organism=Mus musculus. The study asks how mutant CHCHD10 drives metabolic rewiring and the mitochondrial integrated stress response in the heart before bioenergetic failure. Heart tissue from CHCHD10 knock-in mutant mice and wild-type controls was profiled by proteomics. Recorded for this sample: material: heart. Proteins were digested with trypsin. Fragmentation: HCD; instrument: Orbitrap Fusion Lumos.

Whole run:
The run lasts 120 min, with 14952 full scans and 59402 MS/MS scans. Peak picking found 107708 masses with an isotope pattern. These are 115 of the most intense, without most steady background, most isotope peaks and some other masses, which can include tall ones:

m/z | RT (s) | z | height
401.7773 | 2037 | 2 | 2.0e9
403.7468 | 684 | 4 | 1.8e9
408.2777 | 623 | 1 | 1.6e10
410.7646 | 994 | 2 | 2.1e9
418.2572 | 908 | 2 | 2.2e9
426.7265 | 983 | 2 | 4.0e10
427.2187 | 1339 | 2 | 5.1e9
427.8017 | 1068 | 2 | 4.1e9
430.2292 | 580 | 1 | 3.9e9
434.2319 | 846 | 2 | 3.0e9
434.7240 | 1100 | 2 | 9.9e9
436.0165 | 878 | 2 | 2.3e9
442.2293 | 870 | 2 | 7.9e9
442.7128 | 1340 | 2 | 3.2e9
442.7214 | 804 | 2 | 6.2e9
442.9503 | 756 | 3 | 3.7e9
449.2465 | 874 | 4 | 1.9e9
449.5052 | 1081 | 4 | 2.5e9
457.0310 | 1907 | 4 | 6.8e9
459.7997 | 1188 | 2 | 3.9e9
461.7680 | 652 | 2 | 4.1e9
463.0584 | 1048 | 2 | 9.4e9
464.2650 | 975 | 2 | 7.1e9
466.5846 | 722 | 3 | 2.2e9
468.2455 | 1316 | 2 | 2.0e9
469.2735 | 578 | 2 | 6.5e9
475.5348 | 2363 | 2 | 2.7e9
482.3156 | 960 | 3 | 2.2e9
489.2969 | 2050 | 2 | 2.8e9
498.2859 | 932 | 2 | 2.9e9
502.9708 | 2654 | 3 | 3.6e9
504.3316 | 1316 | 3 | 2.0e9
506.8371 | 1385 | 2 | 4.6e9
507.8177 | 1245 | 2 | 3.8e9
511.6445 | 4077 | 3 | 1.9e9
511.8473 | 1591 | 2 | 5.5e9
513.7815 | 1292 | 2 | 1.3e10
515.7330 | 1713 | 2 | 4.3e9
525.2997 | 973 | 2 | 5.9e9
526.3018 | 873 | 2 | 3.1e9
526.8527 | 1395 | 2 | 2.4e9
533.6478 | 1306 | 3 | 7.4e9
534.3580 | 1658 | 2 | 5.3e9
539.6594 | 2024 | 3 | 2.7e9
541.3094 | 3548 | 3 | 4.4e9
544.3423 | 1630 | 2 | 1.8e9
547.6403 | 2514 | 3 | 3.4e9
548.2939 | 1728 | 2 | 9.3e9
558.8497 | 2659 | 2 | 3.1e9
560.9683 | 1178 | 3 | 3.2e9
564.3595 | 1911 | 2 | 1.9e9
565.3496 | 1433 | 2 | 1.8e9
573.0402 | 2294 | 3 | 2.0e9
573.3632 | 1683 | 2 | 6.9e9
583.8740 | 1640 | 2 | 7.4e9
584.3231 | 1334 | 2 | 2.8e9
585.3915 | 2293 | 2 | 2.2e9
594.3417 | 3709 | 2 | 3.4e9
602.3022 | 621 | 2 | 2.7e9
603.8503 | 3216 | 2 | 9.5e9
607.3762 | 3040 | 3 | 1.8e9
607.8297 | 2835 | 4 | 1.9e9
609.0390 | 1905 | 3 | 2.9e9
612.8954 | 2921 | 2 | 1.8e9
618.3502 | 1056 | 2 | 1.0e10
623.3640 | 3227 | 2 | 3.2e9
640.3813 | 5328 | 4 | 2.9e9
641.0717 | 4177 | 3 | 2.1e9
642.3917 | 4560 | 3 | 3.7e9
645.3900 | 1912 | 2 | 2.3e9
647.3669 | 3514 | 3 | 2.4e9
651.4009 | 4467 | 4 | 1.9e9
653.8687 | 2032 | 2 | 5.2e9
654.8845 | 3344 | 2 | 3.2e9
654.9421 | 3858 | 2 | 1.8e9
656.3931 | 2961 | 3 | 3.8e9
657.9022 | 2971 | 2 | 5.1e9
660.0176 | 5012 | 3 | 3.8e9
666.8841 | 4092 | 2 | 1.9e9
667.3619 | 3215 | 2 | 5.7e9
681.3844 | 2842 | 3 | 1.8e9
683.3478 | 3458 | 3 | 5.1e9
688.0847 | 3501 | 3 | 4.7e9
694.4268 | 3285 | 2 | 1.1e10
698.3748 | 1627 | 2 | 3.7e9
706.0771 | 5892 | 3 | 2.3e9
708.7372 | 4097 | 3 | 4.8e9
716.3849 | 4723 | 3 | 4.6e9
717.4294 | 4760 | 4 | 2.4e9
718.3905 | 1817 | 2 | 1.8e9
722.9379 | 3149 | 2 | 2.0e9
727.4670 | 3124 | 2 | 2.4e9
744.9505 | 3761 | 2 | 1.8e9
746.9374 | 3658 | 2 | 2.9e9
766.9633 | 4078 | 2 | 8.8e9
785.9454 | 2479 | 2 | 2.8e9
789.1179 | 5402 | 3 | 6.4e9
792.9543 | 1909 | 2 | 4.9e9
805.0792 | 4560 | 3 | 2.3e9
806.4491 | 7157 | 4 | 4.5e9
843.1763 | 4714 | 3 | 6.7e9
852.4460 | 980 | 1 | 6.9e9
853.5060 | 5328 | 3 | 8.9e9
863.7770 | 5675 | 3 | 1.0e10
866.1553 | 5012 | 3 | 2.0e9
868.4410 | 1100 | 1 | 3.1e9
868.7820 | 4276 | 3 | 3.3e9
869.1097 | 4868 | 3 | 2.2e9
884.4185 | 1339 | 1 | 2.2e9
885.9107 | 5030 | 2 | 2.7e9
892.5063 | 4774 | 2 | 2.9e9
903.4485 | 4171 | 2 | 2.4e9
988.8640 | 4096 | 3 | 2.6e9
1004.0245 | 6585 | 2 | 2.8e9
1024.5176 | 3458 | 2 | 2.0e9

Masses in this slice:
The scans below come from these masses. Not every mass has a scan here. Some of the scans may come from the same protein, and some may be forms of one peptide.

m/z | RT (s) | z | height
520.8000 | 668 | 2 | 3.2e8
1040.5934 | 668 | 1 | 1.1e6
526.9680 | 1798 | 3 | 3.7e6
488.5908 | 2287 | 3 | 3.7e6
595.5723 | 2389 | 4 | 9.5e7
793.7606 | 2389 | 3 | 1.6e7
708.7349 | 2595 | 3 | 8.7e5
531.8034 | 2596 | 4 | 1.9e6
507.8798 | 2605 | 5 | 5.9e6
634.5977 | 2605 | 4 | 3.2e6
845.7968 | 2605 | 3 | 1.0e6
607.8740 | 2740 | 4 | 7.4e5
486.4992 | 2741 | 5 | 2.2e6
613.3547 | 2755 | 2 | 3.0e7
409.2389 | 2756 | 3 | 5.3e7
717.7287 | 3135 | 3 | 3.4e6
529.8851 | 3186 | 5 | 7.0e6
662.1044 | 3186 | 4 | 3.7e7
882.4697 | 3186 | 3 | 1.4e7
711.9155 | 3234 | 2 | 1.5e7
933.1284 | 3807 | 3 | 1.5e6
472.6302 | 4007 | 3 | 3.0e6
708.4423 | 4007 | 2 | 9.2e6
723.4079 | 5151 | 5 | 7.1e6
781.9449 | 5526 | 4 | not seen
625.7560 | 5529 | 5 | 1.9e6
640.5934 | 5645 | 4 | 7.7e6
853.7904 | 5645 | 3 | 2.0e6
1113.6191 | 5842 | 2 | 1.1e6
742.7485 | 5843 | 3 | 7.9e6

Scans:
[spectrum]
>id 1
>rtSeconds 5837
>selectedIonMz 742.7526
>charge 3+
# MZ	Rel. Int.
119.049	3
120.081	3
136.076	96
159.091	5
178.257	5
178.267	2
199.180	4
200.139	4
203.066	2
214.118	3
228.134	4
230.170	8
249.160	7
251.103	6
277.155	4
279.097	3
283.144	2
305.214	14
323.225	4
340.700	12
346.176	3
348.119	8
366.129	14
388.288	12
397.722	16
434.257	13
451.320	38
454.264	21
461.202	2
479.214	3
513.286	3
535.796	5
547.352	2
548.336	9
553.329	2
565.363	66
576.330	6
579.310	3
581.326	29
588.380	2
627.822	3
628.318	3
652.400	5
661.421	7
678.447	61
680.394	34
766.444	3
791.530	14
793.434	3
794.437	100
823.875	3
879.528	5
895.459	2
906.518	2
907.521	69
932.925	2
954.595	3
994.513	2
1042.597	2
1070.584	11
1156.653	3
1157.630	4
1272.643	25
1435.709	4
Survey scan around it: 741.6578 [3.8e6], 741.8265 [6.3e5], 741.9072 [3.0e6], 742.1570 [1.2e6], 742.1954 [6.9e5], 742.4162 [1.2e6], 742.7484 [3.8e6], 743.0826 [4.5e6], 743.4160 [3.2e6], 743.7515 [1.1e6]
Fragment annotation: 451.320 [y1 +K[+304.2071]]; 565.363 [y2 +N]; 678.447 [y3 +L]; 791.530 [y4 +I]; 954.595 [y5 +Y]; 1156.653 [y7 +SD]; 434.257 [b1 +[+304.2071]-E]; 581.326 [b2 +F]; 680.394 [b3 +V]; 794.437 [b4 +N]; 907.521 [b5 +L]; 1070.584 [b6 +Y]; 1272.643 [b8 +SD]; 1435.709 [b9 +Y]; 547.352 [y2-H2O]; 548.336 [y2-NH3]; 661.421 [y3-NH3]; 553.329 [a2]; 652.400 [a3]; 766.444 [a4]; 879.528 [a5]; 200.139 [internal-NL-CO]; 203.066 [internal-SD]; 214.118 [internal-VN]; 228.134 [internal-NL]; 249.160 [internal-LY-CO]; 251.103 [internal-YS]; 277.155 [internal-LY]; 279.097 [internal-DY]; 348.119 [internal-YSD-H2O]; 366.129 [internal-YSD]; 479.214 [internal-LYSD]; 120.081 [F immonium]; 136.076 [Y immonium]; 305.214 [tag ion]
Proposed sequence: [+304.2071]-EFVNLYSDYILNK[+304.2071] (almost certain)
From: Ubiquitin-protein ligase E3A (Ube3a, O08759)

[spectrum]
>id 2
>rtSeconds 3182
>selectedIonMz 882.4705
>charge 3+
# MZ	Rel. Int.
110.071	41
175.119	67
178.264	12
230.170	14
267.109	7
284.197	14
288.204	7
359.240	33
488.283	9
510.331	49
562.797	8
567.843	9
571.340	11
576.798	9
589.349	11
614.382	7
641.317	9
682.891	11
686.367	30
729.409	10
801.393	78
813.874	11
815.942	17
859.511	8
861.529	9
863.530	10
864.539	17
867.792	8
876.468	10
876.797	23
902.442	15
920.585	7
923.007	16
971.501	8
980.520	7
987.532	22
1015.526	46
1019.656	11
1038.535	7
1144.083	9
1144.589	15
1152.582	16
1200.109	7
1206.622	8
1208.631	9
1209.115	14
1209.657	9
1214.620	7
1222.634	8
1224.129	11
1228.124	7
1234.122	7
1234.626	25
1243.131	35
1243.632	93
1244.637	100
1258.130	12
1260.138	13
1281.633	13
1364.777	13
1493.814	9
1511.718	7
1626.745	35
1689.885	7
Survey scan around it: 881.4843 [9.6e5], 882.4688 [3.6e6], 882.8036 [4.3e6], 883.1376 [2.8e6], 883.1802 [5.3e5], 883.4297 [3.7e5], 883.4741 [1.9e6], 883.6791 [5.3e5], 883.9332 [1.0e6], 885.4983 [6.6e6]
Fragment annotation: 175.119 [y1 +R]; 288.204 [y2 +I]; 359.240 [y3 +A]; 488.283 [y4 +E]; 920.585 [y5 +K[+304.2071]]; 1019.656 [y6 +V]; 510.331 [y6^2]; 567.843 [y7^2 +D]; 1364.777 [y9 +TE]; 682.891 [y9^2]; 1493.814 [y10 +E]; 815.942 [y11^2 +H]; 923.007 [y13^2 +TL]; 980.520 [y14^2 +D]; 284.197 [b3 +LGL]; 571.340 [b5 +MR]; 686.367 [b6 +D]; 801.393 [b7 +D]; 902.442 [b8 +T]; 1015.526 [b9 +L]; 1152.582 [b10 +H]; 576.798 [b10^2]; 1281.633 [b11 +E]; 641.317 [b11^2]; 1511.718 [b13 +TE]; 1626.745 [b14 +D]; 813.874 [b14^2]; 1144.083 [b17^2 +VK[+304.2071]E]; 987.532 [a9]; 876.468 [p-H2O^3]; 876.797 [p-NH3^3]; 267.109 [internal-HE]; 110.071 [H immonium]; 1144.589 [b17^2+i]
Proposed sequence: LGLMRDDTLHETEDVK[+304.2071]EAIR (almost certain)
From: Cytochrome b-c1 complex subunit 7 (Uqcrb, Q9D855)

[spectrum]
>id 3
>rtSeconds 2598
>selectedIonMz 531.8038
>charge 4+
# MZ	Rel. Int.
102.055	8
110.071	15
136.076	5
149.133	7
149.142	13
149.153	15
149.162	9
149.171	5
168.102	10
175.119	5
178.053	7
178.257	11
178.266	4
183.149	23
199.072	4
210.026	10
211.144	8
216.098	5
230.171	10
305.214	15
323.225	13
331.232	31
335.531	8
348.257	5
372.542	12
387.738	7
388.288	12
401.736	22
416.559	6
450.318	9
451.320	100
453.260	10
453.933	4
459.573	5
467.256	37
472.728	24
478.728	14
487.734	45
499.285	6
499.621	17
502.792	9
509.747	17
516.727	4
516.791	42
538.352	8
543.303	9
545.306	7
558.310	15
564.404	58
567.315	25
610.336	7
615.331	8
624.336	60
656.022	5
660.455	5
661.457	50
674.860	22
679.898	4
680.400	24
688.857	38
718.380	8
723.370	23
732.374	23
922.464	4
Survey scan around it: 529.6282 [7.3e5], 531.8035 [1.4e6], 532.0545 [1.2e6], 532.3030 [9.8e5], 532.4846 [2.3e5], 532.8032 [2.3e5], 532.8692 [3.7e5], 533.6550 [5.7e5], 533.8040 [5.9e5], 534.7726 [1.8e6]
Fragment annotation: 451.320 [y1 +K[+304.2071]]; 564.404 [y2 +L]; 661.457 [y3 +P]; 331.232 [y3^2]; 401.736 [b4^2]; 467.256 [b5^2 +M]; 516.791 [b6^2 +V]; 567.315 [b7^2 +T]; 624.336 [b8^2 +N]; 416.559 [b8^3]; 688.857 [b9^2 +E]; 459.573 [b9^3]; 732.374 [b10^2 +S]; 558.310 [b7-H2O^2]; 615.331 [b8-H2O^2]; 723.370 [b10-H2O^2]; 183.149 [internal-PL-CO]; 211.144 [internal-PL]; 216.098 [internal-TN]; 102.055 [E immonium]; 110.071 [H immonium]; 305.214 [tag ion]
Proposed sequence: [+304.2071]-RGFHMVTNESPLK[+304.2071] (almost certain)
From: Ubiquitin-protein ligase E3A (Ube3a, O08759)

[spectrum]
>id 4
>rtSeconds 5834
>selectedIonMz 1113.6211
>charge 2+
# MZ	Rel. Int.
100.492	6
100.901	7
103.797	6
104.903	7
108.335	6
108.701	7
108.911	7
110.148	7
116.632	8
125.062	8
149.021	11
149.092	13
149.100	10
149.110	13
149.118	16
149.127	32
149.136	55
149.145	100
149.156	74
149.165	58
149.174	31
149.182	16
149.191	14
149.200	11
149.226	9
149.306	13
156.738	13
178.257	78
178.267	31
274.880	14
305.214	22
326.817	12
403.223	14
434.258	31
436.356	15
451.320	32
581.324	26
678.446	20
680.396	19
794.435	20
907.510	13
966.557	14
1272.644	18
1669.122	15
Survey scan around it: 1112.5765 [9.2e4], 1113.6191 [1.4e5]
Same neutral mass as scan 1, at another charge and at about the same time. Shared peaks include that scan's b1, b2, b3, b4, b5, b8, y1 and y3.
Fragment annotation: 451.320 [y1 +K[+304.2071]]; 678.446 [y3 +LN]; 434.258 [b1 +[+304.2071]-E]; 581.324 [b2 +F]; 680.396 [b3 +V]; 794.435 [b4 +N]; 907.510 [b5 +L]; 1272.644 [b8 +YSD]; 305.214 [tag ion]
Proposed sequence: [+304.2071]-EFVNLYSDYILNK[+304.2071] (almost certain)
From: Ubiquitin-protein ligase E3A (Ube3a, O08759)

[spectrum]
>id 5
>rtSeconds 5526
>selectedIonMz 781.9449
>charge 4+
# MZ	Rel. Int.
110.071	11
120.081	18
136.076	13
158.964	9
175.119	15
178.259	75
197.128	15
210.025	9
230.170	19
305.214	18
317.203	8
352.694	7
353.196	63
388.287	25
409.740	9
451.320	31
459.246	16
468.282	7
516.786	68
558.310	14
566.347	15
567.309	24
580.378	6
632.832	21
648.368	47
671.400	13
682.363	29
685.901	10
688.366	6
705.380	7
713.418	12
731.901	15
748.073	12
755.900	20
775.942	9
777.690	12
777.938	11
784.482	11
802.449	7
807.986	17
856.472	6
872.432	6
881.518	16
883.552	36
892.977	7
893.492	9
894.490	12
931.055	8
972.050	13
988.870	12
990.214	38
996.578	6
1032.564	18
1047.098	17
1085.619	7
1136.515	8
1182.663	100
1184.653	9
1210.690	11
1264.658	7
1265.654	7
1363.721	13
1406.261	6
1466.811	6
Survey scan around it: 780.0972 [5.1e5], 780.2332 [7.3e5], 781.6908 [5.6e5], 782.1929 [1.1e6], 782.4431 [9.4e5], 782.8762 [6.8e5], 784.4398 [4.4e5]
Fragment annotation: 175.119 [y1 +R]; 459.246 [y3 +HF]; 558.310 [y4 +V]; 671.400 [y5 +L]; 784.482 [y6 +L]; 883.552 [y7 +V]; 1085.619 [y9 +SD]; 1182.663 [y10 +P]; 807.986 [y11^2 +K[+304.2071]]; 881.518 [y12^2 +F]; 931.055 [y13^2 +V]; 996.578 [y14^2 +M]; 1047.098 [y15^2 +T]; 1210.690 [y18^2 +IVD]; 705.380 [b3 +[+304.2071]-RED]; 353.196 [b3^2]; 409.740 [b4^2 +I]; 1032.564 [b6 +VD]; 516.786 [b6^2]; 567.309 [b7^2 +T]; 1264.658 [b8 +M]; 632.832 [b8^2]; 1363.721 [b9 +V]; 682.363 [b9^2]; 755.900 [b10^2 +F]; 972.050 [b11^2 +K[+304.2071]]; 648.368 [b11^3]; 748.073 [b14^3 +PSD]; 1466.811 [b20-H2O^2]; 777.690 [p-NH3^4]; 580.378 [internal-FK[+304.2071]]; 110.071 [H immonium]; 120.081 [F immonium]; 305.214 [tag ion]; 777.938 [p-NH3^4+i]; 1265.654 [b8+i]
Proposed sequence: [+304.2071]-REDIVDTMVFK[+304.2071]PSDVLLVHFR (almost certain)
From: Ataxin-2-like protein (Atxn2l, Q7TQH0)

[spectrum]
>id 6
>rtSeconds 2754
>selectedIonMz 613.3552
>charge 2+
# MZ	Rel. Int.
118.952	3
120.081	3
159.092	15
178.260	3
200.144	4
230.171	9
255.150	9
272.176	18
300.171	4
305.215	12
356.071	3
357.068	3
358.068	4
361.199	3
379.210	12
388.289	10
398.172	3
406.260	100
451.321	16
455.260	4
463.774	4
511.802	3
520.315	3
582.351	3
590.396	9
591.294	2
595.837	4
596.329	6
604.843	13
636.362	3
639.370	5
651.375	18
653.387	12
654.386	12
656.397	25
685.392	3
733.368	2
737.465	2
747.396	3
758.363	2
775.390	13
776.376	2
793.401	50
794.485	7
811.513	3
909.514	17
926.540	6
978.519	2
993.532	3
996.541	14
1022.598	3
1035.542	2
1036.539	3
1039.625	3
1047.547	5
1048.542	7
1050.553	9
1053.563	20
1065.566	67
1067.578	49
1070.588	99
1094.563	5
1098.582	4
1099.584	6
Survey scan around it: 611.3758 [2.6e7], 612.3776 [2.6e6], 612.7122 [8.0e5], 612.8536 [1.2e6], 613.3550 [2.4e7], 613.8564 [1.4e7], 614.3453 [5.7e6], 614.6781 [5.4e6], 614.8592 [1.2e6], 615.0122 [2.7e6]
Fragment annotation: 451.321 [y1 +K[+304.2071]]; 811.513 [y4 +GFR]; 406.260 [y4^2]; 926.540 [y5 +D]; 463.774 [y5^2]; 1039.625 [y6 +L]; 520.315 [y6^2]; 300.171 [b2 +WL]; 775.390 [b6]; 590.396 [y2-NH3]; 737.465 [y3-NH3]; 794.485 [y4-NH3]; 909.514 [y5-NH3]; 455.260 [y5-NH3^2]; 1022.598 [y6-NH3]; 511.802 [y6-NH3^2]; 758.363 [b6-NH3]; 272.176 [a2]; 747.396 [a6]; 604.843 [p-NH3^2]; 361.199 [internal-GFR]; 120.081 [F immonium]; 159.092 [W immonium]; 305.215 [tag ion]
Proposed sequence: WLDGFRK[+304.2071] (highly likely)
From: Cytochrome b-c1 complex subunit 7 (Uqcrb, Q9D855)

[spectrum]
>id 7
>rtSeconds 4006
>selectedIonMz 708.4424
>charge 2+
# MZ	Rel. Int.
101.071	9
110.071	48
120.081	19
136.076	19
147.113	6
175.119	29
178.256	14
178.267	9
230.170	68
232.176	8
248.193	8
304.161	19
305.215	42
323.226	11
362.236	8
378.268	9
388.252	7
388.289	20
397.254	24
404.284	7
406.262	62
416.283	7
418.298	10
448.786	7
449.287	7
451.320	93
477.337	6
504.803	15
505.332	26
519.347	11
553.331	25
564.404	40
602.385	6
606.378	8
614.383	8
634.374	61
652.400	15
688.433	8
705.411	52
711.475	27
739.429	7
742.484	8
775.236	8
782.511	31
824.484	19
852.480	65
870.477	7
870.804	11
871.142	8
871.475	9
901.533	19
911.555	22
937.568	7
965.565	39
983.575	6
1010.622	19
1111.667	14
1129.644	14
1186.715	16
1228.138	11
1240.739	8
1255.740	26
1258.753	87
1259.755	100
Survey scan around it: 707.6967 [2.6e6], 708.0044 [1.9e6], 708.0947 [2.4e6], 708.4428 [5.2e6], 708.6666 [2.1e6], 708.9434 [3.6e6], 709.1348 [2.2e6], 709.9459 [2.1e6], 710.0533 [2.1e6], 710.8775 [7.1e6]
Fragment annotation: 451.320 [y1 +K[+304.2071]]; 564.404 [y2 +L]; 711.475 [y3 +F]; 782.511 [y4 +A]; 911.555 [y5 +E]; 1010.622 [y6 +V]; 406.262 [b1 +[+304.2071]-T]; 505.332 [b2 +V]; 634.374 [b3 +E]; 705.411 [b4 +A]; 852.480 [b5 +F]; 965.565 [b6 +L]; 378.268 [a1]; 477.337 [a2]; 606.378 [a3]; 824.484 [a5]; 937.568 [a6]; 120.081 [F immonium]; 305.215 [tag ion]
Proposed sequence: [+304.2071]-TVEAFLK[+304.2071] (almost certain)
From: Translation initiation factor eIF2B subunit beta (Eif2b2, Q99LD9) (or a close relative)

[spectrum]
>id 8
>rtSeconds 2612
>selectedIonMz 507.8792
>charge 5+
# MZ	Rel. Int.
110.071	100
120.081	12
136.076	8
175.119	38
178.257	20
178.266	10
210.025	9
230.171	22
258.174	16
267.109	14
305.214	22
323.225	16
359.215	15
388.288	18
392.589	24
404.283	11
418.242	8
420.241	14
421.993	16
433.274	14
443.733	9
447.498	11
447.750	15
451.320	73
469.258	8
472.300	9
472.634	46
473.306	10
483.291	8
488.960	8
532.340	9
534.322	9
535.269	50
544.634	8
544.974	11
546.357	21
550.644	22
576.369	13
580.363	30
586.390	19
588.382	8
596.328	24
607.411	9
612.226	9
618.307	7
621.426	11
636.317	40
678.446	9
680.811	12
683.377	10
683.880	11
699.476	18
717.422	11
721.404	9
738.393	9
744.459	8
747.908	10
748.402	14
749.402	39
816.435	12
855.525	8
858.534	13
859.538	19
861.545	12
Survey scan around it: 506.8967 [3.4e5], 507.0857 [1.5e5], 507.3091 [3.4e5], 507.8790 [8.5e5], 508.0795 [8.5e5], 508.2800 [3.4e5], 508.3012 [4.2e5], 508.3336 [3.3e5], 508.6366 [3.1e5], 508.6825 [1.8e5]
Fragment annotation: 175.119 [y1 +R]; 258.174 [y4^2 +AIR]; 588.382 [y7^2 +VK[+304.2071]E]; 392.589 [y7^3]; 550.644 [y11^3]; 596.328 [y12^3 +H]; 420.241 [b1 +[+304.2071]-D]; 535.269 [b2 +D]; 636.317 [b3 +T]; 749.402 [b4 +L]; 443.733 [b5^2 +H]; 680.811 [b9^2]; 618.307 [b3-H2O]; 721.404 [a4]; 110.071 [H immonium]; 305.214 [tag ion]
Proposed sequence: [+304.2071]-DDTLHETEDVK[+304.2071]EAIRR (almost certain)
From: Cytochrome b-c1 complex subunit 7 (Uqcrb, Q9D855)

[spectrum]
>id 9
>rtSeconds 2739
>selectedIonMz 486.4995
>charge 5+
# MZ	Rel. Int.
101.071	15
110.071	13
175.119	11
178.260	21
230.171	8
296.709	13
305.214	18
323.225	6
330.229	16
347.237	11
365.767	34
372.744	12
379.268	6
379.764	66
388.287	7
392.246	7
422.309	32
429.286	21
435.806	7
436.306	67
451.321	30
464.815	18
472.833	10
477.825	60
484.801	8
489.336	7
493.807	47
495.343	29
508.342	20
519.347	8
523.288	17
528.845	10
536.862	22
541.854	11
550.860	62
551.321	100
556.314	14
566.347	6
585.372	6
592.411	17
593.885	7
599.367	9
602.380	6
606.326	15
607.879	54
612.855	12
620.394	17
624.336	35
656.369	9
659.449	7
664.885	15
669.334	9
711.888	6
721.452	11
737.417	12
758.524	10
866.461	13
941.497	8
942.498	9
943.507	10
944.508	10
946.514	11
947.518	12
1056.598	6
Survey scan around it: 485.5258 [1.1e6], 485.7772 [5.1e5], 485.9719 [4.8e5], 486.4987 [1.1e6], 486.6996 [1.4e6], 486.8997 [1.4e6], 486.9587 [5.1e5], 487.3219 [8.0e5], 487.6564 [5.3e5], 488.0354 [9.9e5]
Fragment annotation: 451.321 [y1 +K[+304.2071]]; 372.744 [y3^2 +HR]; 429.286 [y4^2 +L]; 493.807 [y5^2 +E]; 551.321 [y6^2 +D]; 664.885 [y8^2 +NI]; 659.449 [b3 +[+304.2071]-RVV]; 330.229 [b3^2]; 758.524 [b4 +V]; 379.764 [b4^2]; 436.306 [b5^2 +I]; 550.860 [b7^2 +TQ]; 607.879 [b8^2 +N]; 484.801 [y5-H2O^2]; 656.369 [y8-NH3^2]; 477.825 [b6-H2O^2]; 541.854 [b7-H2O^2]; 599.367 [b8-NH3^2]; 101.071 [Q immonium]; 110.071 [H immonium]; 305.214 [tag ion]
Proposed sequence: [+304.2071]-RVVVITQNIDELHRK[+304.2071] (almost certain)
From: NAD-dependent protein deacylase sirtuin-5, mitochondrial (Sirt5, Q8K2C6)

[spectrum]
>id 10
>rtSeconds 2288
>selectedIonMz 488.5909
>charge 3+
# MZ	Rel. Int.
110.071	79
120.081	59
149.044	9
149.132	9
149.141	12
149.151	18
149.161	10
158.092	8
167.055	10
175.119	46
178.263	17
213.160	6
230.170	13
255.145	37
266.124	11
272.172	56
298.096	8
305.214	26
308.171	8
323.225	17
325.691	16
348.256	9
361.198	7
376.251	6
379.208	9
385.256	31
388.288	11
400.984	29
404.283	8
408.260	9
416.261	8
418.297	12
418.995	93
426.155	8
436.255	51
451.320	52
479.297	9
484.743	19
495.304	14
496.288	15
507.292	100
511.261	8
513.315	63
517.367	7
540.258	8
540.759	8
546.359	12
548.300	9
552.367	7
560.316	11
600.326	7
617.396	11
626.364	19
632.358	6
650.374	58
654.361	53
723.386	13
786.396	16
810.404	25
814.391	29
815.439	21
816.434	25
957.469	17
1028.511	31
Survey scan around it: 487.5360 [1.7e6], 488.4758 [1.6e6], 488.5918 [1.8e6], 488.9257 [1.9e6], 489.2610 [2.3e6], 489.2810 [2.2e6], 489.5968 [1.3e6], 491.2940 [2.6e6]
Fragment annotation: 175.119 [y1 +R]; 272.172 [y2 +P]; 385.256 [y3 +I]; 513.315 [y4 +Q]; 650.374 [y5 +H]; 325.691 [y5^2]; 810.404 [y6 +C[+57.0215]]; 957.469 [y7 +F]; 1028.511 [y8 +A]; 436.255 [b1 +[+304.2071]-M]; 507.292 [b2 +A]; 654.361 [b3 +F]; 814.391 [b4 +C[+57.0215]]; 540.258 [b6^2 +HQ]; 158.092 [y1-NH3]; 255.145 [y2-NH3]; 495.304 [y4-H2O]; 496.288 [y4-NH3]; 408.260 [a1]; 479.297 [a2]; 626.364 [a3]; 786.396 [a4]; 266.124 [internal-HQ]; 298.096 [internal-C[+57.0215]H]; 379.208 [internal-HQI]; 426.155 [internal-C[+57.0215]HQ]; 110.071 [H immonium]; 120.081 [F immonium]; 305.214 [tag ion]; 540.759 [b6^2+i]
Proposed sequence: [+304.2071]-MAFC[+57.0215]HQIPR (almost certain)
From: Hepatocyte growth factor-like protein (Mst1, P26928)

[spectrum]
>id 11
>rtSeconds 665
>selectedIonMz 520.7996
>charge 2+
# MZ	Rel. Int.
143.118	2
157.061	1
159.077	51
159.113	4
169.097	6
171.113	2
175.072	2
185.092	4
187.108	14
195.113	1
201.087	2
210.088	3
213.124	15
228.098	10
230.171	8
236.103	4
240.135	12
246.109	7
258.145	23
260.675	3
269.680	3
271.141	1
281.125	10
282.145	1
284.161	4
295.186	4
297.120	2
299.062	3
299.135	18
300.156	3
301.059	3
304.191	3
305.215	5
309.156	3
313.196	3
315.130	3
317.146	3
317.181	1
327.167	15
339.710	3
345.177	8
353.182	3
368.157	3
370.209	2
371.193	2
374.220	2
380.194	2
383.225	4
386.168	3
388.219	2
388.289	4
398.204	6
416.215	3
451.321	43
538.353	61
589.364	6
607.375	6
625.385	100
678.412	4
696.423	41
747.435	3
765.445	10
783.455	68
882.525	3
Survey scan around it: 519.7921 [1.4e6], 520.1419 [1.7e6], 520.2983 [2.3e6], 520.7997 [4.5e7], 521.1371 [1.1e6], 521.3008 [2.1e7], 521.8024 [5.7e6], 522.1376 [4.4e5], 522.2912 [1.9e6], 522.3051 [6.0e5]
Fragment annotation: 451.321 [y1 +K[+304.2071]]; 538.353 [y2 +S]; 625.385 [y3 +S]; 696.423 [y4 +A]; 783.455 [y5 +S]; 882.525 [y6 +V]; 159.077 [b2 +SA]; 258.145 [b3 +V]; 345.177 [b4 +S]; 416.215 [b5 +A]; 607.375 [y3-H2O]; 678.412 [y4-H2O]; 339.710 [y4-H2O^2]; 765.445 [y5-H2O]; 383.225 [y5-H2O^2]; 240.135 [b3-H2O]; 327.167 [b4-H2O]; 398.204 [b5-H2O]; 317.181 [a4]; 388.219 [a5]; 143.118 [internal-AV-CO]; 157.061 [internal-SS-H2O]; 159.113 [internal-VS-CO]; 169.097 [internal-VS-H2O]; 171.113 [internal-AV]; 175.072 [internal-SS]; 187.108 [internal-VS]; 228.098 [internal-SAS-H2O]; 246.109 [internal-SAS]; 305.215 [tag ion]
Proposed sequence: SAVSASSK[+304.2071] (almost certain)
From: Cytochrome b-c1 complex subunit 7 (Uqcrb, Q9D855)

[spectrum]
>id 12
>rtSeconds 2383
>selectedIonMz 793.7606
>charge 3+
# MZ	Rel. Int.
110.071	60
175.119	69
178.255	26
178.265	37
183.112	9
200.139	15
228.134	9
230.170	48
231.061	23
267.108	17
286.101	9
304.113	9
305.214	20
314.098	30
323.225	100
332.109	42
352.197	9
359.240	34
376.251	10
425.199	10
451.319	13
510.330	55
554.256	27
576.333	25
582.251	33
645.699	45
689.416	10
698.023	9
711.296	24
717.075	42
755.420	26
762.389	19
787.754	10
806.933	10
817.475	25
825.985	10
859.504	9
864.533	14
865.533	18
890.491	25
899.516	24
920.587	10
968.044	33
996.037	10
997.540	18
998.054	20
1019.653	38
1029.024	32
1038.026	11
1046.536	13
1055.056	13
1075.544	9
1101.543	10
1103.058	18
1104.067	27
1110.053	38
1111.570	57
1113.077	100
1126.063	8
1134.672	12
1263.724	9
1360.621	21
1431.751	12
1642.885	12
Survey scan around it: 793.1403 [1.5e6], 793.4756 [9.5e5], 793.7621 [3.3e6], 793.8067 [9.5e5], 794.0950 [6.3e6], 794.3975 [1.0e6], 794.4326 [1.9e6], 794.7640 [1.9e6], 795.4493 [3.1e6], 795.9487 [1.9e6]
Against scan 2, the neutral mass is about 266.13 Da lighter. Shared peaks include that scan's y1, y3, y5, y6 and y6^2. Moved by the same mass: scan 2's b14 to 1360.621 (b9 here).
Fragment annotation: 175.119 [y1 +R]; 359.240 [y3 +AI]; 920.587 [y5 +K[+304.2071]E]; 1019.653 [y6 +V]; 510.330 [y6^2]; 1134.672 [y7 +D]; 1263.724 [y8 +E]; 1360.621 [b9]; 1046.536 [b13^2]; 806.933 [y11-H2O^2]; 1038.026 [b13-NH3^2]; 787.754 [p-H2O^3]; 352.197 [internal-TLH]; 110.071 [H immonium]; 305.214 [tag ion]
Proposed sequence: [+304.2071]-DDTLHETEDVK[+304.2071]EAIR (almost certain)
From: Cytochrome b-c1 complex subunit 7 (Uqcrb, Q9D855)

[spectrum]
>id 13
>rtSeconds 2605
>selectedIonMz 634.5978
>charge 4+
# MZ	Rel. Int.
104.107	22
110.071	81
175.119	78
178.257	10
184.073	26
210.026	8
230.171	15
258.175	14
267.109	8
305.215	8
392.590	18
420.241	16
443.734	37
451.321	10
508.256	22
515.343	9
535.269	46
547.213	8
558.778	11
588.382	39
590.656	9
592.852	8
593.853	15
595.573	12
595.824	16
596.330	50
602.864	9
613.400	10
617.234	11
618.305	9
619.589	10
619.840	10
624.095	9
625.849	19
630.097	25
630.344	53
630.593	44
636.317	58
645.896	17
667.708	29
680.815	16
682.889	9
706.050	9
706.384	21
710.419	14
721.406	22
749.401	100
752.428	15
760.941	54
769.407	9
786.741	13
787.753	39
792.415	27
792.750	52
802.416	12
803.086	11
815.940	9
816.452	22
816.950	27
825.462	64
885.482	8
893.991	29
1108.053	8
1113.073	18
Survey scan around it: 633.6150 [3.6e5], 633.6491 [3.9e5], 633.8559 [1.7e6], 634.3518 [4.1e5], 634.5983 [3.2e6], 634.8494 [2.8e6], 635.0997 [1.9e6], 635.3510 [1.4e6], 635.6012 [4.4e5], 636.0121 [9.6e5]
The same neutral mass as scan 8, at another charge and at about the same time. Shared peaks include that scan's b4, b5^2, b9^2, y1, y4^2, y7^2, y7^3 and y12^3.
Fragment annotation: 175.119 [y1 +R]; 515.343 [y4 +AIR]; 258.175 [y4^2]; 588.382 [y7^2 +VK[+304.2071]E]; 392.590 [y7^3]; 645.896 [y8^2 +D]; 710.419 [y9^2 +E]; 760.941 [y10^2 +T]; 825.462 [y11^2 +E]; 893.991 [y12^2 +H]; 596.330 [y12^3]; 667.708 [y14^3 +TL]; 706.050 [y15^3 +D]; 420.241 [b1 +[+304.2071]-D]; 535.269 [b2 +D]; 636.317 [b3 +T]; 749.401 [b4 +L]; 443.734 [b5^2 +H]; 508.256 [b6^2 +E]; 558.778 [b7^2 +T]; 680.815 [b9^2 +ED]; 787.753 [b15^3]; 752.428 [y10-NH3^2]; 816.452 [y11-H2O^2]; 816.950 [y11-NH3^2]; 885.482 [y12-NH3^2]; 618.305 [b3-H2O]; 721.406 [a4]; 630.097 [p-H2O^4]; 630.344 [p-NH3^4]; 267.109 [internal-HE]; 110.071 [H immonium]; 305.215 [tag ion]; 630.593 [p-NH3^4+i]; 706.384 [y15^3+i]
Proposed sequence: [+304.2071]-DDTLHETEDVK[+304.2071]EAIRR (almost certain)
From: Cytochrome b-c1 complex subunit 7 (Uqcrb, Q9D855)

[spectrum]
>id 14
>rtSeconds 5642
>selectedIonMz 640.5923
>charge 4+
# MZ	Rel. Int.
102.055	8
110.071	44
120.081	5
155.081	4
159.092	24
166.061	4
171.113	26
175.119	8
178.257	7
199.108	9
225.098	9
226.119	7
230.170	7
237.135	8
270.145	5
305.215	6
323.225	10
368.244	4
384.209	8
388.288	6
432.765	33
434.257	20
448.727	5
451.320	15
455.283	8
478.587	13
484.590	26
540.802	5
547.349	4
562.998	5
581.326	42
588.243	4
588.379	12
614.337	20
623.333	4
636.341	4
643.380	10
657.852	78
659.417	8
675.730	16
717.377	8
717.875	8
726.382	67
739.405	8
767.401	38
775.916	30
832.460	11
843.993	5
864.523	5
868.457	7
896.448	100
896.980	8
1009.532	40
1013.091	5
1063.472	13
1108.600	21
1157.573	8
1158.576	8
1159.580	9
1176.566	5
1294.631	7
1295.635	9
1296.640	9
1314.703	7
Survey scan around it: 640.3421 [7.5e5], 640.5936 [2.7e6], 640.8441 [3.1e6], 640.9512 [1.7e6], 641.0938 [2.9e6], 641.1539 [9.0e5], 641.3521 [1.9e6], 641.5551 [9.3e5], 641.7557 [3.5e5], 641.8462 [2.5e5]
Fragment annotation: 175.119 [y1 +R]; 368.244 [y3^2 +QK[+304.2071]]; 864.523 [y4 +E]; 432.765 [y4^2]; 540.802 [y6^2 +TD]; 614.337 [y7^2 +F]; 1314.703 [y8 +S]; 657.852 [y8^2]; 726.382 [y9^2 +H]; 484.590 [y9^3]; 775.916 [y10^2 +V]; 832.460 [y11^2 +I]; 896.980 [y12^2 +E]; 434.257 [b1 +[+304.2071]-E]; 581.326 [b2 +F]; 767.401 [b3 +W]; 896.448 [b4 +E]; 1009.532 [b5 +I]; 1108.600 [b6 +V]; 623.333 [b7^2 +H]; 717.377 [y9-H2O^2]; 717.875 [y9-NH3^2]; 739.405 [a3]; 868.457 [a4]; 636.341 [p-NH3^4]; 225.098 [internal-HS]; 237.135 [internal-VH]; 102.055 [E immonium]; 110.071 [H immonium]; 120.081 [F immonium]; 159.092 [W immonium]; 305.215 [tag ion]
Proposed sequence: [+304.2071]-EFWEIVHSFTDEQK[+304.2071]R (almost certain)
From: Ubiquitin-protein ligase E3A (Ube3a, O08759)

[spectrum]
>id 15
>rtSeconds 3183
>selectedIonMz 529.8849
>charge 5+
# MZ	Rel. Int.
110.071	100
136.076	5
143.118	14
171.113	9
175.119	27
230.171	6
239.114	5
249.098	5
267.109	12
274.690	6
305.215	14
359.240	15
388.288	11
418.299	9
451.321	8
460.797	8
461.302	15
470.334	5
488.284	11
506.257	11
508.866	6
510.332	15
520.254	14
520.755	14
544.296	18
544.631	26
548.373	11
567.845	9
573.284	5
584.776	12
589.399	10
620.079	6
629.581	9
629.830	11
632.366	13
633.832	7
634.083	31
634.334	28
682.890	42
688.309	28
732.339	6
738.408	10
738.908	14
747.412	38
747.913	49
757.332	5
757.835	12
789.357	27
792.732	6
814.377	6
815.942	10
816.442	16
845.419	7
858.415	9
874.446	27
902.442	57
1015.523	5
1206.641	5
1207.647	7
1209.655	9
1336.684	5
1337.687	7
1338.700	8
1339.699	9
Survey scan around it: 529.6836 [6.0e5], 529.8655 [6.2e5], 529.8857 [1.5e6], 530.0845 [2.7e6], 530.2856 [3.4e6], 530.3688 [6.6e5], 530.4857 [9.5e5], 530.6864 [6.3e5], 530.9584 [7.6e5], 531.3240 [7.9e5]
Same neutral mass as scan 2, in a different charge state and at about the same time. Shared peaks include scan 2's b9, y1, y3, y4, y6^2, y7^2, y9^2 and y11^2.
Fragment annotation: 175.119 [y1 +R]; 359.240 [y3 +AI]; 488.284 [y4 +E]; 460.797 [y5^2 +K[+304.2071]]; 510.332 [y6^2 +V]; 567.845 [y7^2 +D]; 632.366 [y8^2 +E]; 682.890 [y9^2 +T]; 747.412 [y10^2 +E]; 815.942 [y11^2 +H]; 544.296 [y11^3]; 171.113 [b2 +LG]; 902.442 [b8]; 1015.523 [b9 +L]; 738.408 [y10-H2O^2]; 143.118 [a2]; 874.446 [a8]; 239.114 [internal-HE-CO]; 249.098 [internal-HE-H2O]; 267.109 [internal-HE]; 110.071 [H immonium]; 305.215 [tag ion]; 544.631 [y11^3+i]; 738.908 [y10-H2O^2+i]; 747.913 [y10^2+i]; 816.442 [y11^2+i]
Proposed sequence: LGLMRDDTLHETEDVK[+304.2071]EAIR (almost certain)
From: Cytochrome b-c1 complex subunit 7 (Uqcrb, Q9D855)

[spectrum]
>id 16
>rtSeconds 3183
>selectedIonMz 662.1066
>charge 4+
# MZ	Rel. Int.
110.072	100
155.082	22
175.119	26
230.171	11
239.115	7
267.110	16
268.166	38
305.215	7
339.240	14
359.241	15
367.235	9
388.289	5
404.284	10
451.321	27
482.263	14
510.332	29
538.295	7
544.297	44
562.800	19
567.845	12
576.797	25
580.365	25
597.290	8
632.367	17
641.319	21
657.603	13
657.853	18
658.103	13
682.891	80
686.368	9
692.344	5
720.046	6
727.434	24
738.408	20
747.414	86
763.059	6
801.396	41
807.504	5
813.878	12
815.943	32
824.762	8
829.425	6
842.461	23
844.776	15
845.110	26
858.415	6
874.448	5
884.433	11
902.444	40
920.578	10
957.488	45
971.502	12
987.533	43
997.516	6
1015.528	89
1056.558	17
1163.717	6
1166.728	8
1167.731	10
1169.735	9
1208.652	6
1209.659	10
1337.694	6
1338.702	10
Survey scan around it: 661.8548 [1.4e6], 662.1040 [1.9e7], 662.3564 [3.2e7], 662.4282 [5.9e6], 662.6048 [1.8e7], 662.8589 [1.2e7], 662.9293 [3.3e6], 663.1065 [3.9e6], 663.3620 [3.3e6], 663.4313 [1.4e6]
Same neutral mass as scan 2, in a different charge state and at about the same time. The peaks in common include scan 2's b11^2, b14^2, y1, y3, y6^2, y7^2, y9^2 and y11^2.
Fragment annotation: 175.119 [y1 +R]; 359.241 [y3 +AI]; 510.332 [y6^2 +VK[+304.2071]E]; 567.845 [y7^2 +D]; 632.367 [y8^2 +E]; 682.891 [y9^2 +T]; 747.414 [y10^2 +E]; 815.943 [y11^2 +H]; 544.297 [y11^3]; 844.776 [y19^3]; 686.368 [b6]; 801.396 [b7 +D]; 902.444 [b8 +T]; 1015.528 [b9 +L]; 576.797 [b10^2 +H]; 641.319 [b11^2 +E]; 813.878 [b14^2 +TED]; 720.046 [b16^3 +VK[+304.2071]]; 763.059 [b17^3 +E]; 738.408 [y10-H2O^2]; 884.433 [b8-H2O]; 997.516 [b9-H2O]; 874.448 [a8]; 987.533 [a9]; 657.603 [p-H2O^4]; 657.853 [p-NH3^4]; 239.115 [internal-HE-CO]; 267.110 [internal-HE]; 110.072 [H immonium]; 305.215 [tag ion]; 658.103 [p-NH3^4+i]; 845.110 [y19^3+i]
Proposed sequence: LGLMRDDTLHETEDVK[+304.2071]EAIR (almost certain)
From: Cytochrome b-c1 complex subunit 7 (Uqcrb, Q9D855)

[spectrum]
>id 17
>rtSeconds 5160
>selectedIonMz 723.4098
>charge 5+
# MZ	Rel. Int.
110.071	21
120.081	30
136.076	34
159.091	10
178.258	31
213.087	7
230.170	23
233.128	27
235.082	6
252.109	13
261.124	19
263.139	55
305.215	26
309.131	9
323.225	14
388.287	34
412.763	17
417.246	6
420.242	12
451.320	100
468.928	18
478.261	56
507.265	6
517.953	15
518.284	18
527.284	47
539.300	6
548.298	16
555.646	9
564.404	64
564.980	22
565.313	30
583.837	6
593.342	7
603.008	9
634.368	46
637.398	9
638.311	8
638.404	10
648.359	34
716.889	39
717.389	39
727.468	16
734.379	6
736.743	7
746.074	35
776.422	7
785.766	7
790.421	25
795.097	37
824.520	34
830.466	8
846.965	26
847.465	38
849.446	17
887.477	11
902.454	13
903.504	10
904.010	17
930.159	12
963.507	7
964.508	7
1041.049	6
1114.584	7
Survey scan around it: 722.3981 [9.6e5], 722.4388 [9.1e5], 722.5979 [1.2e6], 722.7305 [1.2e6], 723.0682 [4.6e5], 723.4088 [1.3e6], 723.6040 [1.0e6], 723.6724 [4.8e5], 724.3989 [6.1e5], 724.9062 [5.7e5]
Fragment annotation: 451.320 [y1 +K[+304.2071]]; 564.404 [y2 +L]; 727.468 [y3 +Y]; 824.520 [y4 +P]; 412.763 [y4^2]; 420.242 [b1 +[+304.2071]-D]; 548.298 [b2 +Q]; 734.379 [b3 +W]; 634.368 [b5^2 +TK[+304.2071]]; 902.454 [b9^2]; 746.074 [b10^3 +K[+304.2071]]; 795.097 [b11^3 +F]; 849.446 [b12^3 +Y]; 930.159 [b14^3 +LE]; 120.081 [F immonium]; 136.076 [Y immonium]; 159.091 [W immonium]; 305.215 [tag ion]
Proposed sequence: [+304.2071]-DQWTK[+304.2071]YEEDK[+304.2071]FYLEPYLK[+304.2071] as its M+1 isotope (highly likely)
From: Cytochrome b-c1 complex subunit 7 (Uqcrb, Q9D855)

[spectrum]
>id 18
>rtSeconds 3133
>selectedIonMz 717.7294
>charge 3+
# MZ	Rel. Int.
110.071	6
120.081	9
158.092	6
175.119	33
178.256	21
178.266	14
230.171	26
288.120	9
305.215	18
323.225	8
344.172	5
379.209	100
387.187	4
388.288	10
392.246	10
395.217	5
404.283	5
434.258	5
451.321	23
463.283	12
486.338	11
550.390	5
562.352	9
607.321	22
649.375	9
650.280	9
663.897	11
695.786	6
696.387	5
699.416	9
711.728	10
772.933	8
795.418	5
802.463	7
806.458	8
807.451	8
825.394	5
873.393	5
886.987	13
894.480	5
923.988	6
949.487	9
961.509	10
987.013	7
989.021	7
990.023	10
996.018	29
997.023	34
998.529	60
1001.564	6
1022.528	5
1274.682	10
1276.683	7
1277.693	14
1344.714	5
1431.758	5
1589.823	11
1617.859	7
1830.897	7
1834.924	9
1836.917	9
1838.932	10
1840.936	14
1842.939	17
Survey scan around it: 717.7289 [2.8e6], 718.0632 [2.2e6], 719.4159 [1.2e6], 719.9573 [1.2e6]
Fragment annotation: 175.119 [y1 +R]; 379.209 [y3 +GF]; 607.321 [y5 +LD]; 825.394 [y6 +W[+31.9898]]; 1344.714 [y8 +SK[+304.2071]]; 1431.758 [y9 +S]; 1589.823 [y11 +SA]; 795.418 [y11^2]; 392.246 [b1 +[+304.2071]-S]; 463.283 [b2 +A]; 562.352 [b3 +V]; 649.375 [b4 +S]; 807.451 [b6 +AS]; 894.480 [b7 +S]; 663.897 [b8^2 +K[+304.2071]]; 772.933 [b9^2 +W[+31.9898]]; 886.987 [b11^2 +LD]; 989.021 [b13^2 +GF]; 158.092 [y1-NH3]; 711.728 [p-H2O^3]; 120.081 [F immonium]; 305.215 [tag ion]
Proposed sequence: [+304.2071]-SAVSASSK[+304.2071]W[+31.9898]LDGFR (highly likely)
From: Cytochrome b-c1 complex subunit 7 (Uqcrb, Q9D855)

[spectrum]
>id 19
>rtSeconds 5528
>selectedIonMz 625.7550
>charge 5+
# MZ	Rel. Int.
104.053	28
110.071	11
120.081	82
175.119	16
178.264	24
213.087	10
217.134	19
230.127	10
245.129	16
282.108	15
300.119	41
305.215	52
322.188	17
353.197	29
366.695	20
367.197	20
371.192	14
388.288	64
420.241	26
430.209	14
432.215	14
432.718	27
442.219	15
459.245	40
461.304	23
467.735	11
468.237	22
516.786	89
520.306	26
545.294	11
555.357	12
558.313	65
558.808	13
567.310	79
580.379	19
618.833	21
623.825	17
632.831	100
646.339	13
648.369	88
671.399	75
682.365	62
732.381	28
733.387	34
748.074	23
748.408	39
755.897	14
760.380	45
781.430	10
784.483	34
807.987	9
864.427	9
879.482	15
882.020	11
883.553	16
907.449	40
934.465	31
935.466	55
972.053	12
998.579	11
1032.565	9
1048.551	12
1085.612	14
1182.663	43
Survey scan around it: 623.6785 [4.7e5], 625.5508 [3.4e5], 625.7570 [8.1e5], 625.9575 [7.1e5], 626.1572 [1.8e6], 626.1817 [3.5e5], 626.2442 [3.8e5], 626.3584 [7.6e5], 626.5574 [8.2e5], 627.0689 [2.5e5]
The same neutral mass as scan 5, in a different charge state and at about the same time. The peaks in common include that scan's y3, y4, y5, y6, y7, y9, y10 and y11^2.
Fragment annotation: 175.119 [y1 +R]; 322.188 [y2 +F]; 459.245 [y3 +H]; 230.127 [y3^2]; 558.313 [y4 +V]; 671.399 [y5 +L]; 784.483 [y6 +L]; 883.553 [y7 +V]; 998.579 [y8 +D]; 1085.612 [y9 +S]; 1182.663 [y10 +P]; 807.987 [y11^2 +K[+304.2071]]; 353.197 [b3^2 +[+304.2071]-RED]; 1032.565 [b6 +IVD]; 516.786 [b6^2]; 567.310 [b7^2 +T]; 632.831 [b8^2 +M]; 682.365 [b9^2 +V]; 755.897 [b10^2 +F]; 972.053 [b11^2 +K[+304.2071]]; 648.369 [b11^3]; 748.074 [b14^3 +PSD]; 442.219 [y3-NH3]; 623.825 [b8-H2O^2]; 282.108 [internal-PSD-H2O]; 300.119 [internal-PSD]; 580.379 [internal-FK[+304.2071]]; 104.053 [M immonium]; 110.071 [H immonium]; 120.081 [F immonium]; 305.215 [tag ion]; 748.408 [b14^3+i]
Proposed sequence: [+304.2071]-REDIVDTMVFK[+304.2071]PSDVLLVHFR (almost certain)
From: Ataxin-2-like protein (Atxn2l, Q7TQH0)

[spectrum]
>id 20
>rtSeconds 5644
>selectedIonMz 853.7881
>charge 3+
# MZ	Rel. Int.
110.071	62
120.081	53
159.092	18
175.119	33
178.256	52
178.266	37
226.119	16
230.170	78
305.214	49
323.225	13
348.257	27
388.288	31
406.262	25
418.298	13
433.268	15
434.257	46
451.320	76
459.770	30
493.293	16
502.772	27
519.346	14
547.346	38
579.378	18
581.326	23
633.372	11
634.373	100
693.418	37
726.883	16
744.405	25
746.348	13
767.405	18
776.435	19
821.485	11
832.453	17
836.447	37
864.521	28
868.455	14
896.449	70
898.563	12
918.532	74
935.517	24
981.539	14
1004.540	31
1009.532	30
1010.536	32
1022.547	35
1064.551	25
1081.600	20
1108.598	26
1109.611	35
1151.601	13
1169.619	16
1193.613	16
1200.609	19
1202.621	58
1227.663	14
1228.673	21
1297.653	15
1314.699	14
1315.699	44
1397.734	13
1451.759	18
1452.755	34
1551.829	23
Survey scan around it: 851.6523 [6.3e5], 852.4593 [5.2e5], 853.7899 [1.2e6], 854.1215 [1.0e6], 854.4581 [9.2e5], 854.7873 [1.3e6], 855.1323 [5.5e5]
The same neutral mass as scan 14, in a different charge state and at about the same time. The peaks in common include scan 14's b3, b4, b5, b6, y1, y4, y8 and y11^2.
Fragment annotation: 175.119 [y1 +R]; 864.521 [y4 +EQK[+304.2071]]; 1227.663 [y7 +FTD]; 1314.699 [y8 +S]; 1451.759 [y9 +H]; 832.453 [y11^2 +IV]; 434.257 [b1 +[+304.2071]-E]; 581.326 [b2 +F]; 767.405 [b3 +W]; 896.449 [b4 +E]; 1009.532 [b5 +I]; 1108.598 [b6 +V]; 406.262 [a1]; 868.455 [a4]; 981.539 [a5]; 110.071 [H immonium]; 120.081 [F immonium]; 159.092 [W immonium]; 305.214 [tag ion]; 1010.536 [b5+i]; 1109.611 [b6+i]; 1228.673 [y7+i]
Proposed sequence: [+304.2071]-EFWEIVHSFTDEQK[+304.2071]R (almost certain)
From: Ubiquitin-protein ligase E3A (Ube3a, O08759)

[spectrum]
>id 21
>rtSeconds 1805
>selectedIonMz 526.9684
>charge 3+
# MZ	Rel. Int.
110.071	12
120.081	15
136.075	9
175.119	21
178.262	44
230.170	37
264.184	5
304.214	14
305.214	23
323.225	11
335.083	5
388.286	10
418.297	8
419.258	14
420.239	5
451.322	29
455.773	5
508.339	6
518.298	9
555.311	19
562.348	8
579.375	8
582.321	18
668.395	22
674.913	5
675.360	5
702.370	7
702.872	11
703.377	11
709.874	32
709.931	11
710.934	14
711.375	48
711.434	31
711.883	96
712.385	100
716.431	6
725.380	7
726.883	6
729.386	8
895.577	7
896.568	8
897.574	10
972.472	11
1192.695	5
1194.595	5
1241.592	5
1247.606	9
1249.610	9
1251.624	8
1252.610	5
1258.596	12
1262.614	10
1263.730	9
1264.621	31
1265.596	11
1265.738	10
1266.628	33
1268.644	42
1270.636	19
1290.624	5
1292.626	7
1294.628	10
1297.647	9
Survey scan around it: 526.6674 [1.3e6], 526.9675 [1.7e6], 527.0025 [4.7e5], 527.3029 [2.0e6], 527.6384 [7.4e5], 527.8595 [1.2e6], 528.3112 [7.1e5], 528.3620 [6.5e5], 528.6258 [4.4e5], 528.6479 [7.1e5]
Fragment annotation: 175.119 [y1 +R]; 304.214 [y2^2 +K[+304.2071]]; 419.258 [b1 +[+304.2071]-N]; 582.321 [b2 +Y]; 729.386 [b3 +F]; 972.472 [b5 +NE]; 711.375 [b3-H2O]; 120.081 [F immonium]; 136.075 [Y immonium]; 305.214 [tag ion]
Proposed sequence: [+304.2071]-NYFNEK[+304.2071]R (highly likely)
From: Small ribosomal subunit protein mS31 (Mrps31, Q61733)

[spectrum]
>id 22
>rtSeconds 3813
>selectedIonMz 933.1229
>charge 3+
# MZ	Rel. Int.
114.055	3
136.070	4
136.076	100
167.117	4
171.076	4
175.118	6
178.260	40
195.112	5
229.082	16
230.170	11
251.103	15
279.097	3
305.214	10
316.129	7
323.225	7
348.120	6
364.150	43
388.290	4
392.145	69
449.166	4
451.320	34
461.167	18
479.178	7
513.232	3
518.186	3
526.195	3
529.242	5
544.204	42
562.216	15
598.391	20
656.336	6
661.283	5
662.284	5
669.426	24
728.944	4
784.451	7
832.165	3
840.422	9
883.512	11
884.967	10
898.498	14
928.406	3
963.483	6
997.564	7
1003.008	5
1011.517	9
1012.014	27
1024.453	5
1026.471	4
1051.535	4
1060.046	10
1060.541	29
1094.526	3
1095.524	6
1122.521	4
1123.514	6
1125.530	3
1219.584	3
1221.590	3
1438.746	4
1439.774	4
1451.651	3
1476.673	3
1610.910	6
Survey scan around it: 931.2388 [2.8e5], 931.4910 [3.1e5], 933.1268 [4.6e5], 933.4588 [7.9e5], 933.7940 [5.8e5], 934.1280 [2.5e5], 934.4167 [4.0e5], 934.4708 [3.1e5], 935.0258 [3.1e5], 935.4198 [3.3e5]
Fragment annotation: 451.320 [y1 +K[+304.2071]]; 598.391 [y2 +F]; 669.426 [y3 +A]; 784.451 [y4 +D]; 898.498 [y5 +N]; 997.564 [y6 +V]; 1438.746 [y13]; 1011.517 [y20^2]; 1060.046 [y21^2 +P]; 114.055 [b1 +[+42.0106]-A]; 229.082 [b2 +D]; 392.145 [b3 +Y]; 479.178 [b4 +S]; 1003.008 [y20-NH3^2]; 1051.535 [y21-NH3^2]; 461.167 [b4-H2O]; 562.216 [b5-H2O]; 661.283 [b6-H2O]; 364.150 [a3]; 167.117 [internal-PP-CO]; 195.112 [internal-PP]; 251.103 [internal-YS]; 279.097 [internal-DY]; 513.232 [internal-PPSSGS]; 136.076 [Y immonium]; 305.214 [tag ion]
Proposed sequence: [+42.0106]-ADYSTVPPPSSGSAGGGGGGVVNDAFK[+304.2071] (almost certain)
From: Far upstream element-binding protein 1 (Fubp1, Q91WJ8)

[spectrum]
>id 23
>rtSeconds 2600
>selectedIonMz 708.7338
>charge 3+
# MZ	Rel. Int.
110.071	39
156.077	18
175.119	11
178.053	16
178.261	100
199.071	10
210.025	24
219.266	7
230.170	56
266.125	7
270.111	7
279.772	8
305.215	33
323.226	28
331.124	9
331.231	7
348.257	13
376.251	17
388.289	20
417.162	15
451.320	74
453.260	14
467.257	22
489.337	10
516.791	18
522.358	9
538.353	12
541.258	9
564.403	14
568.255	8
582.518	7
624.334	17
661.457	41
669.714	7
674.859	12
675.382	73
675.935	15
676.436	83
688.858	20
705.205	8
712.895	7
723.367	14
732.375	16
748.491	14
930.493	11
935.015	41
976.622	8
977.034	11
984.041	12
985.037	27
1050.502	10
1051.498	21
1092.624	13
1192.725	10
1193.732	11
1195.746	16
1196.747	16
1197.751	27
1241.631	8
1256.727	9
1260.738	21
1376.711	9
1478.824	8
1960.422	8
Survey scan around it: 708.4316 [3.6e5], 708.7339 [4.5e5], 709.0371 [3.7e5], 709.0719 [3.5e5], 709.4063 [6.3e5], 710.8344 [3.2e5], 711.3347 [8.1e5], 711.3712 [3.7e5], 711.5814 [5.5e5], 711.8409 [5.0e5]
The same neutral mass as scan 3, at another charge and at about the same time. The peaks in common include scan 3's b6^2, b8^2, b9^2, b10^2, y1, y2, y3 and y3^2.
Fragment annotation: 451.320 [y1 +K[+304.2071]]; 564.403 [y2 +L]; 661.457 [y3 +P]; 331.231 [y3^2]; 748.491 [y4 +S]; 1092.624 [y7 +TNE]; 467.257 [b5^2]; 516.791 [b6^2 +V]; 624.334 [b8^2 +TN]; 1376.711 [b9 +E]; 688.858 [b9^2]; 732.375 [b10^2 +S]; 723.367 [b10-H2O^2]; 331.124 [internal-NES]; 110.071 [H immonium]; 305.215 [tag ion]
Proposed sequence: [+304.2071]-RGFHMVTNESPLK[+304.2071] (almost certain)
From: Ubiquitin-protein ligase E3A (Ube3a, O08759)

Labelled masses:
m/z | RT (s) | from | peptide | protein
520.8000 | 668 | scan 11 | SAVSASSK[+304.2071] | Uqcrb
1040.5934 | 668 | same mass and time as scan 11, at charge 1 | SAVSASSK[+304.2071] | Uqcrb
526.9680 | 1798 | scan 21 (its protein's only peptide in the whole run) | [+304.2071]-NYFNEK[+304.2071]R | Mrps31 (rests on one peptide)
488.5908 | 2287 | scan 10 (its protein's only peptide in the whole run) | [+304.2071]-MAFC[+57.0215]HQIPR | Mst1 (rests on one peptide)
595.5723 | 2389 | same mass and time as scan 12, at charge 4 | [+304.2071]-DDTLHETEDVK[+304.2071]EAIR | Uqcrb
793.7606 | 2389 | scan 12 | [+304.2071]-DDTLHETEDVK[+304.2071]EAIR | Uqcrb
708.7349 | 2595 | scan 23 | [+304.2071]-RGFHMVTNESPLK[+304.2071] | Ube3a
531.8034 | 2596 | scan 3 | [+304.2071]-RGFHMVTNESPLK[+304.2071] | Ube3a
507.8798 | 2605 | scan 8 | [+304.2071]-DDTLHETEDVK[+304.2071]EAIRR | Uqcrb
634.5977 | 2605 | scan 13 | [+304.2071]-DDTLHETEDVK[+304.2071]EAIRR | Uqcrb
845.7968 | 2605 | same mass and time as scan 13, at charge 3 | [+304.2071]-DDTLHETEDVK[+304.2071]EAIRR | Uqcrb
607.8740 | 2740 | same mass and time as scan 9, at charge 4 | [+304.2071]-RVVVITQNIDELHRK[+304.2071] | Sirt5
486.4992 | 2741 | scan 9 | [+304.2071]-RVVVITQNIDELHRK[+304.2071] | Sirt5
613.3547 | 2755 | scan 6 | WLDGFRK[+304.2071] | Uqcrb
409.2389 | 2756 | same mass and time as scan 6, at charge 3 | WLDGFRK[+304.2071] | Uqcrb
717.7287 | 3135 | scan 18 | [+304.2071]-SAVSASSK[+304.2071]W[+31.9898]LDGFR | Uqcrb
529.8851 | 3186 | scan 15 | LGLMRDDTLHETEDVK[+304.2071]EAIR | Uqcrb
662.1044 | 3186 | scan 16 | LGLMRDDTLHETEDVK[+304.2071]EAIR | Uqcrb
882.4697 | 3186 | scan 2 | LGLMRDDTLHETEDVK[+304.2071]EAIR | Uqcrb
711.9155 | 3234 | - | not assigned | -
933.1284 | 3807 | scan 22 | [+42.0106]-ADYSTVPPPSSGSAGGGGGGVVNDAFK[+304.2071] | Fubp1
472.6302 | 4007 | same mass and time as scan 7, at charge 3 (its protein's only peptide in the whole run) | [+304.2071]-TVEAFLK[+304.2071] | Eif2b2 (or a close relative) (rests on one peptide)
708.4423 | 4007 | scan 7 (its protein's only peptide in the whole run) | [+304.2071]-TVEAFLK[+304.2071] | Eif2b2 (or a close relative) (rests on one peptide)
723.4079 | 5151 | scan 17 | [+304.2071]-DQWTK[+304.2071]YEEDK[+304.2071]FYLEPYLK[+304.2071] as its M+1 isotope | Uqcrb
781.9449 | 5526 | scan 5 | [+304.2071]-REDIVDTMVFK[+304.2071]PSDVLLVHFR | Atxn2l
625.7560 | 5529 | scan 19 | [+304.2071]-REDIVDTMVFK[+304.2071]PSDVLLVHFR | Atxn2l
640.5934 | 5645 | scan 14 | [+304.2071]-EFWEIVHSFTDEQK[+304.2071]R | Ube3a
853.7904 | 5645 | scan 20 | [+304.2071]-EFWEIVHSFTDEQK[+304.2071]R | Ube3a
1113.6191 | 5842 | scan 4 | [+304.2071]-EFVNLYSDYILNK[+304.2071] | Ube3a
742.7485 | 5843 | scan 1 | [+304.2071]-EFVNLYSDYILNK[+304.2071] | Ube3a

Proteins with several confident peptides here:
- Scans 1, 3, 4, 14, 20 and 23: 3 peptides of Ubiquitin-protein ligase E3A (Ube3a, O08759). These scans cover residues 707-719, 730-742 and 784-798 of its 870 residues.
- Scans 2, 6, 8, 11, 12, 13, 15, 16, 17 and 18: 7 peptides of Cytochrome b-c1 complex subunit 7 (Uqcrb, Q9D855). These scans cover residues 5-19, 30-50 and 79-96 of its 111 residues.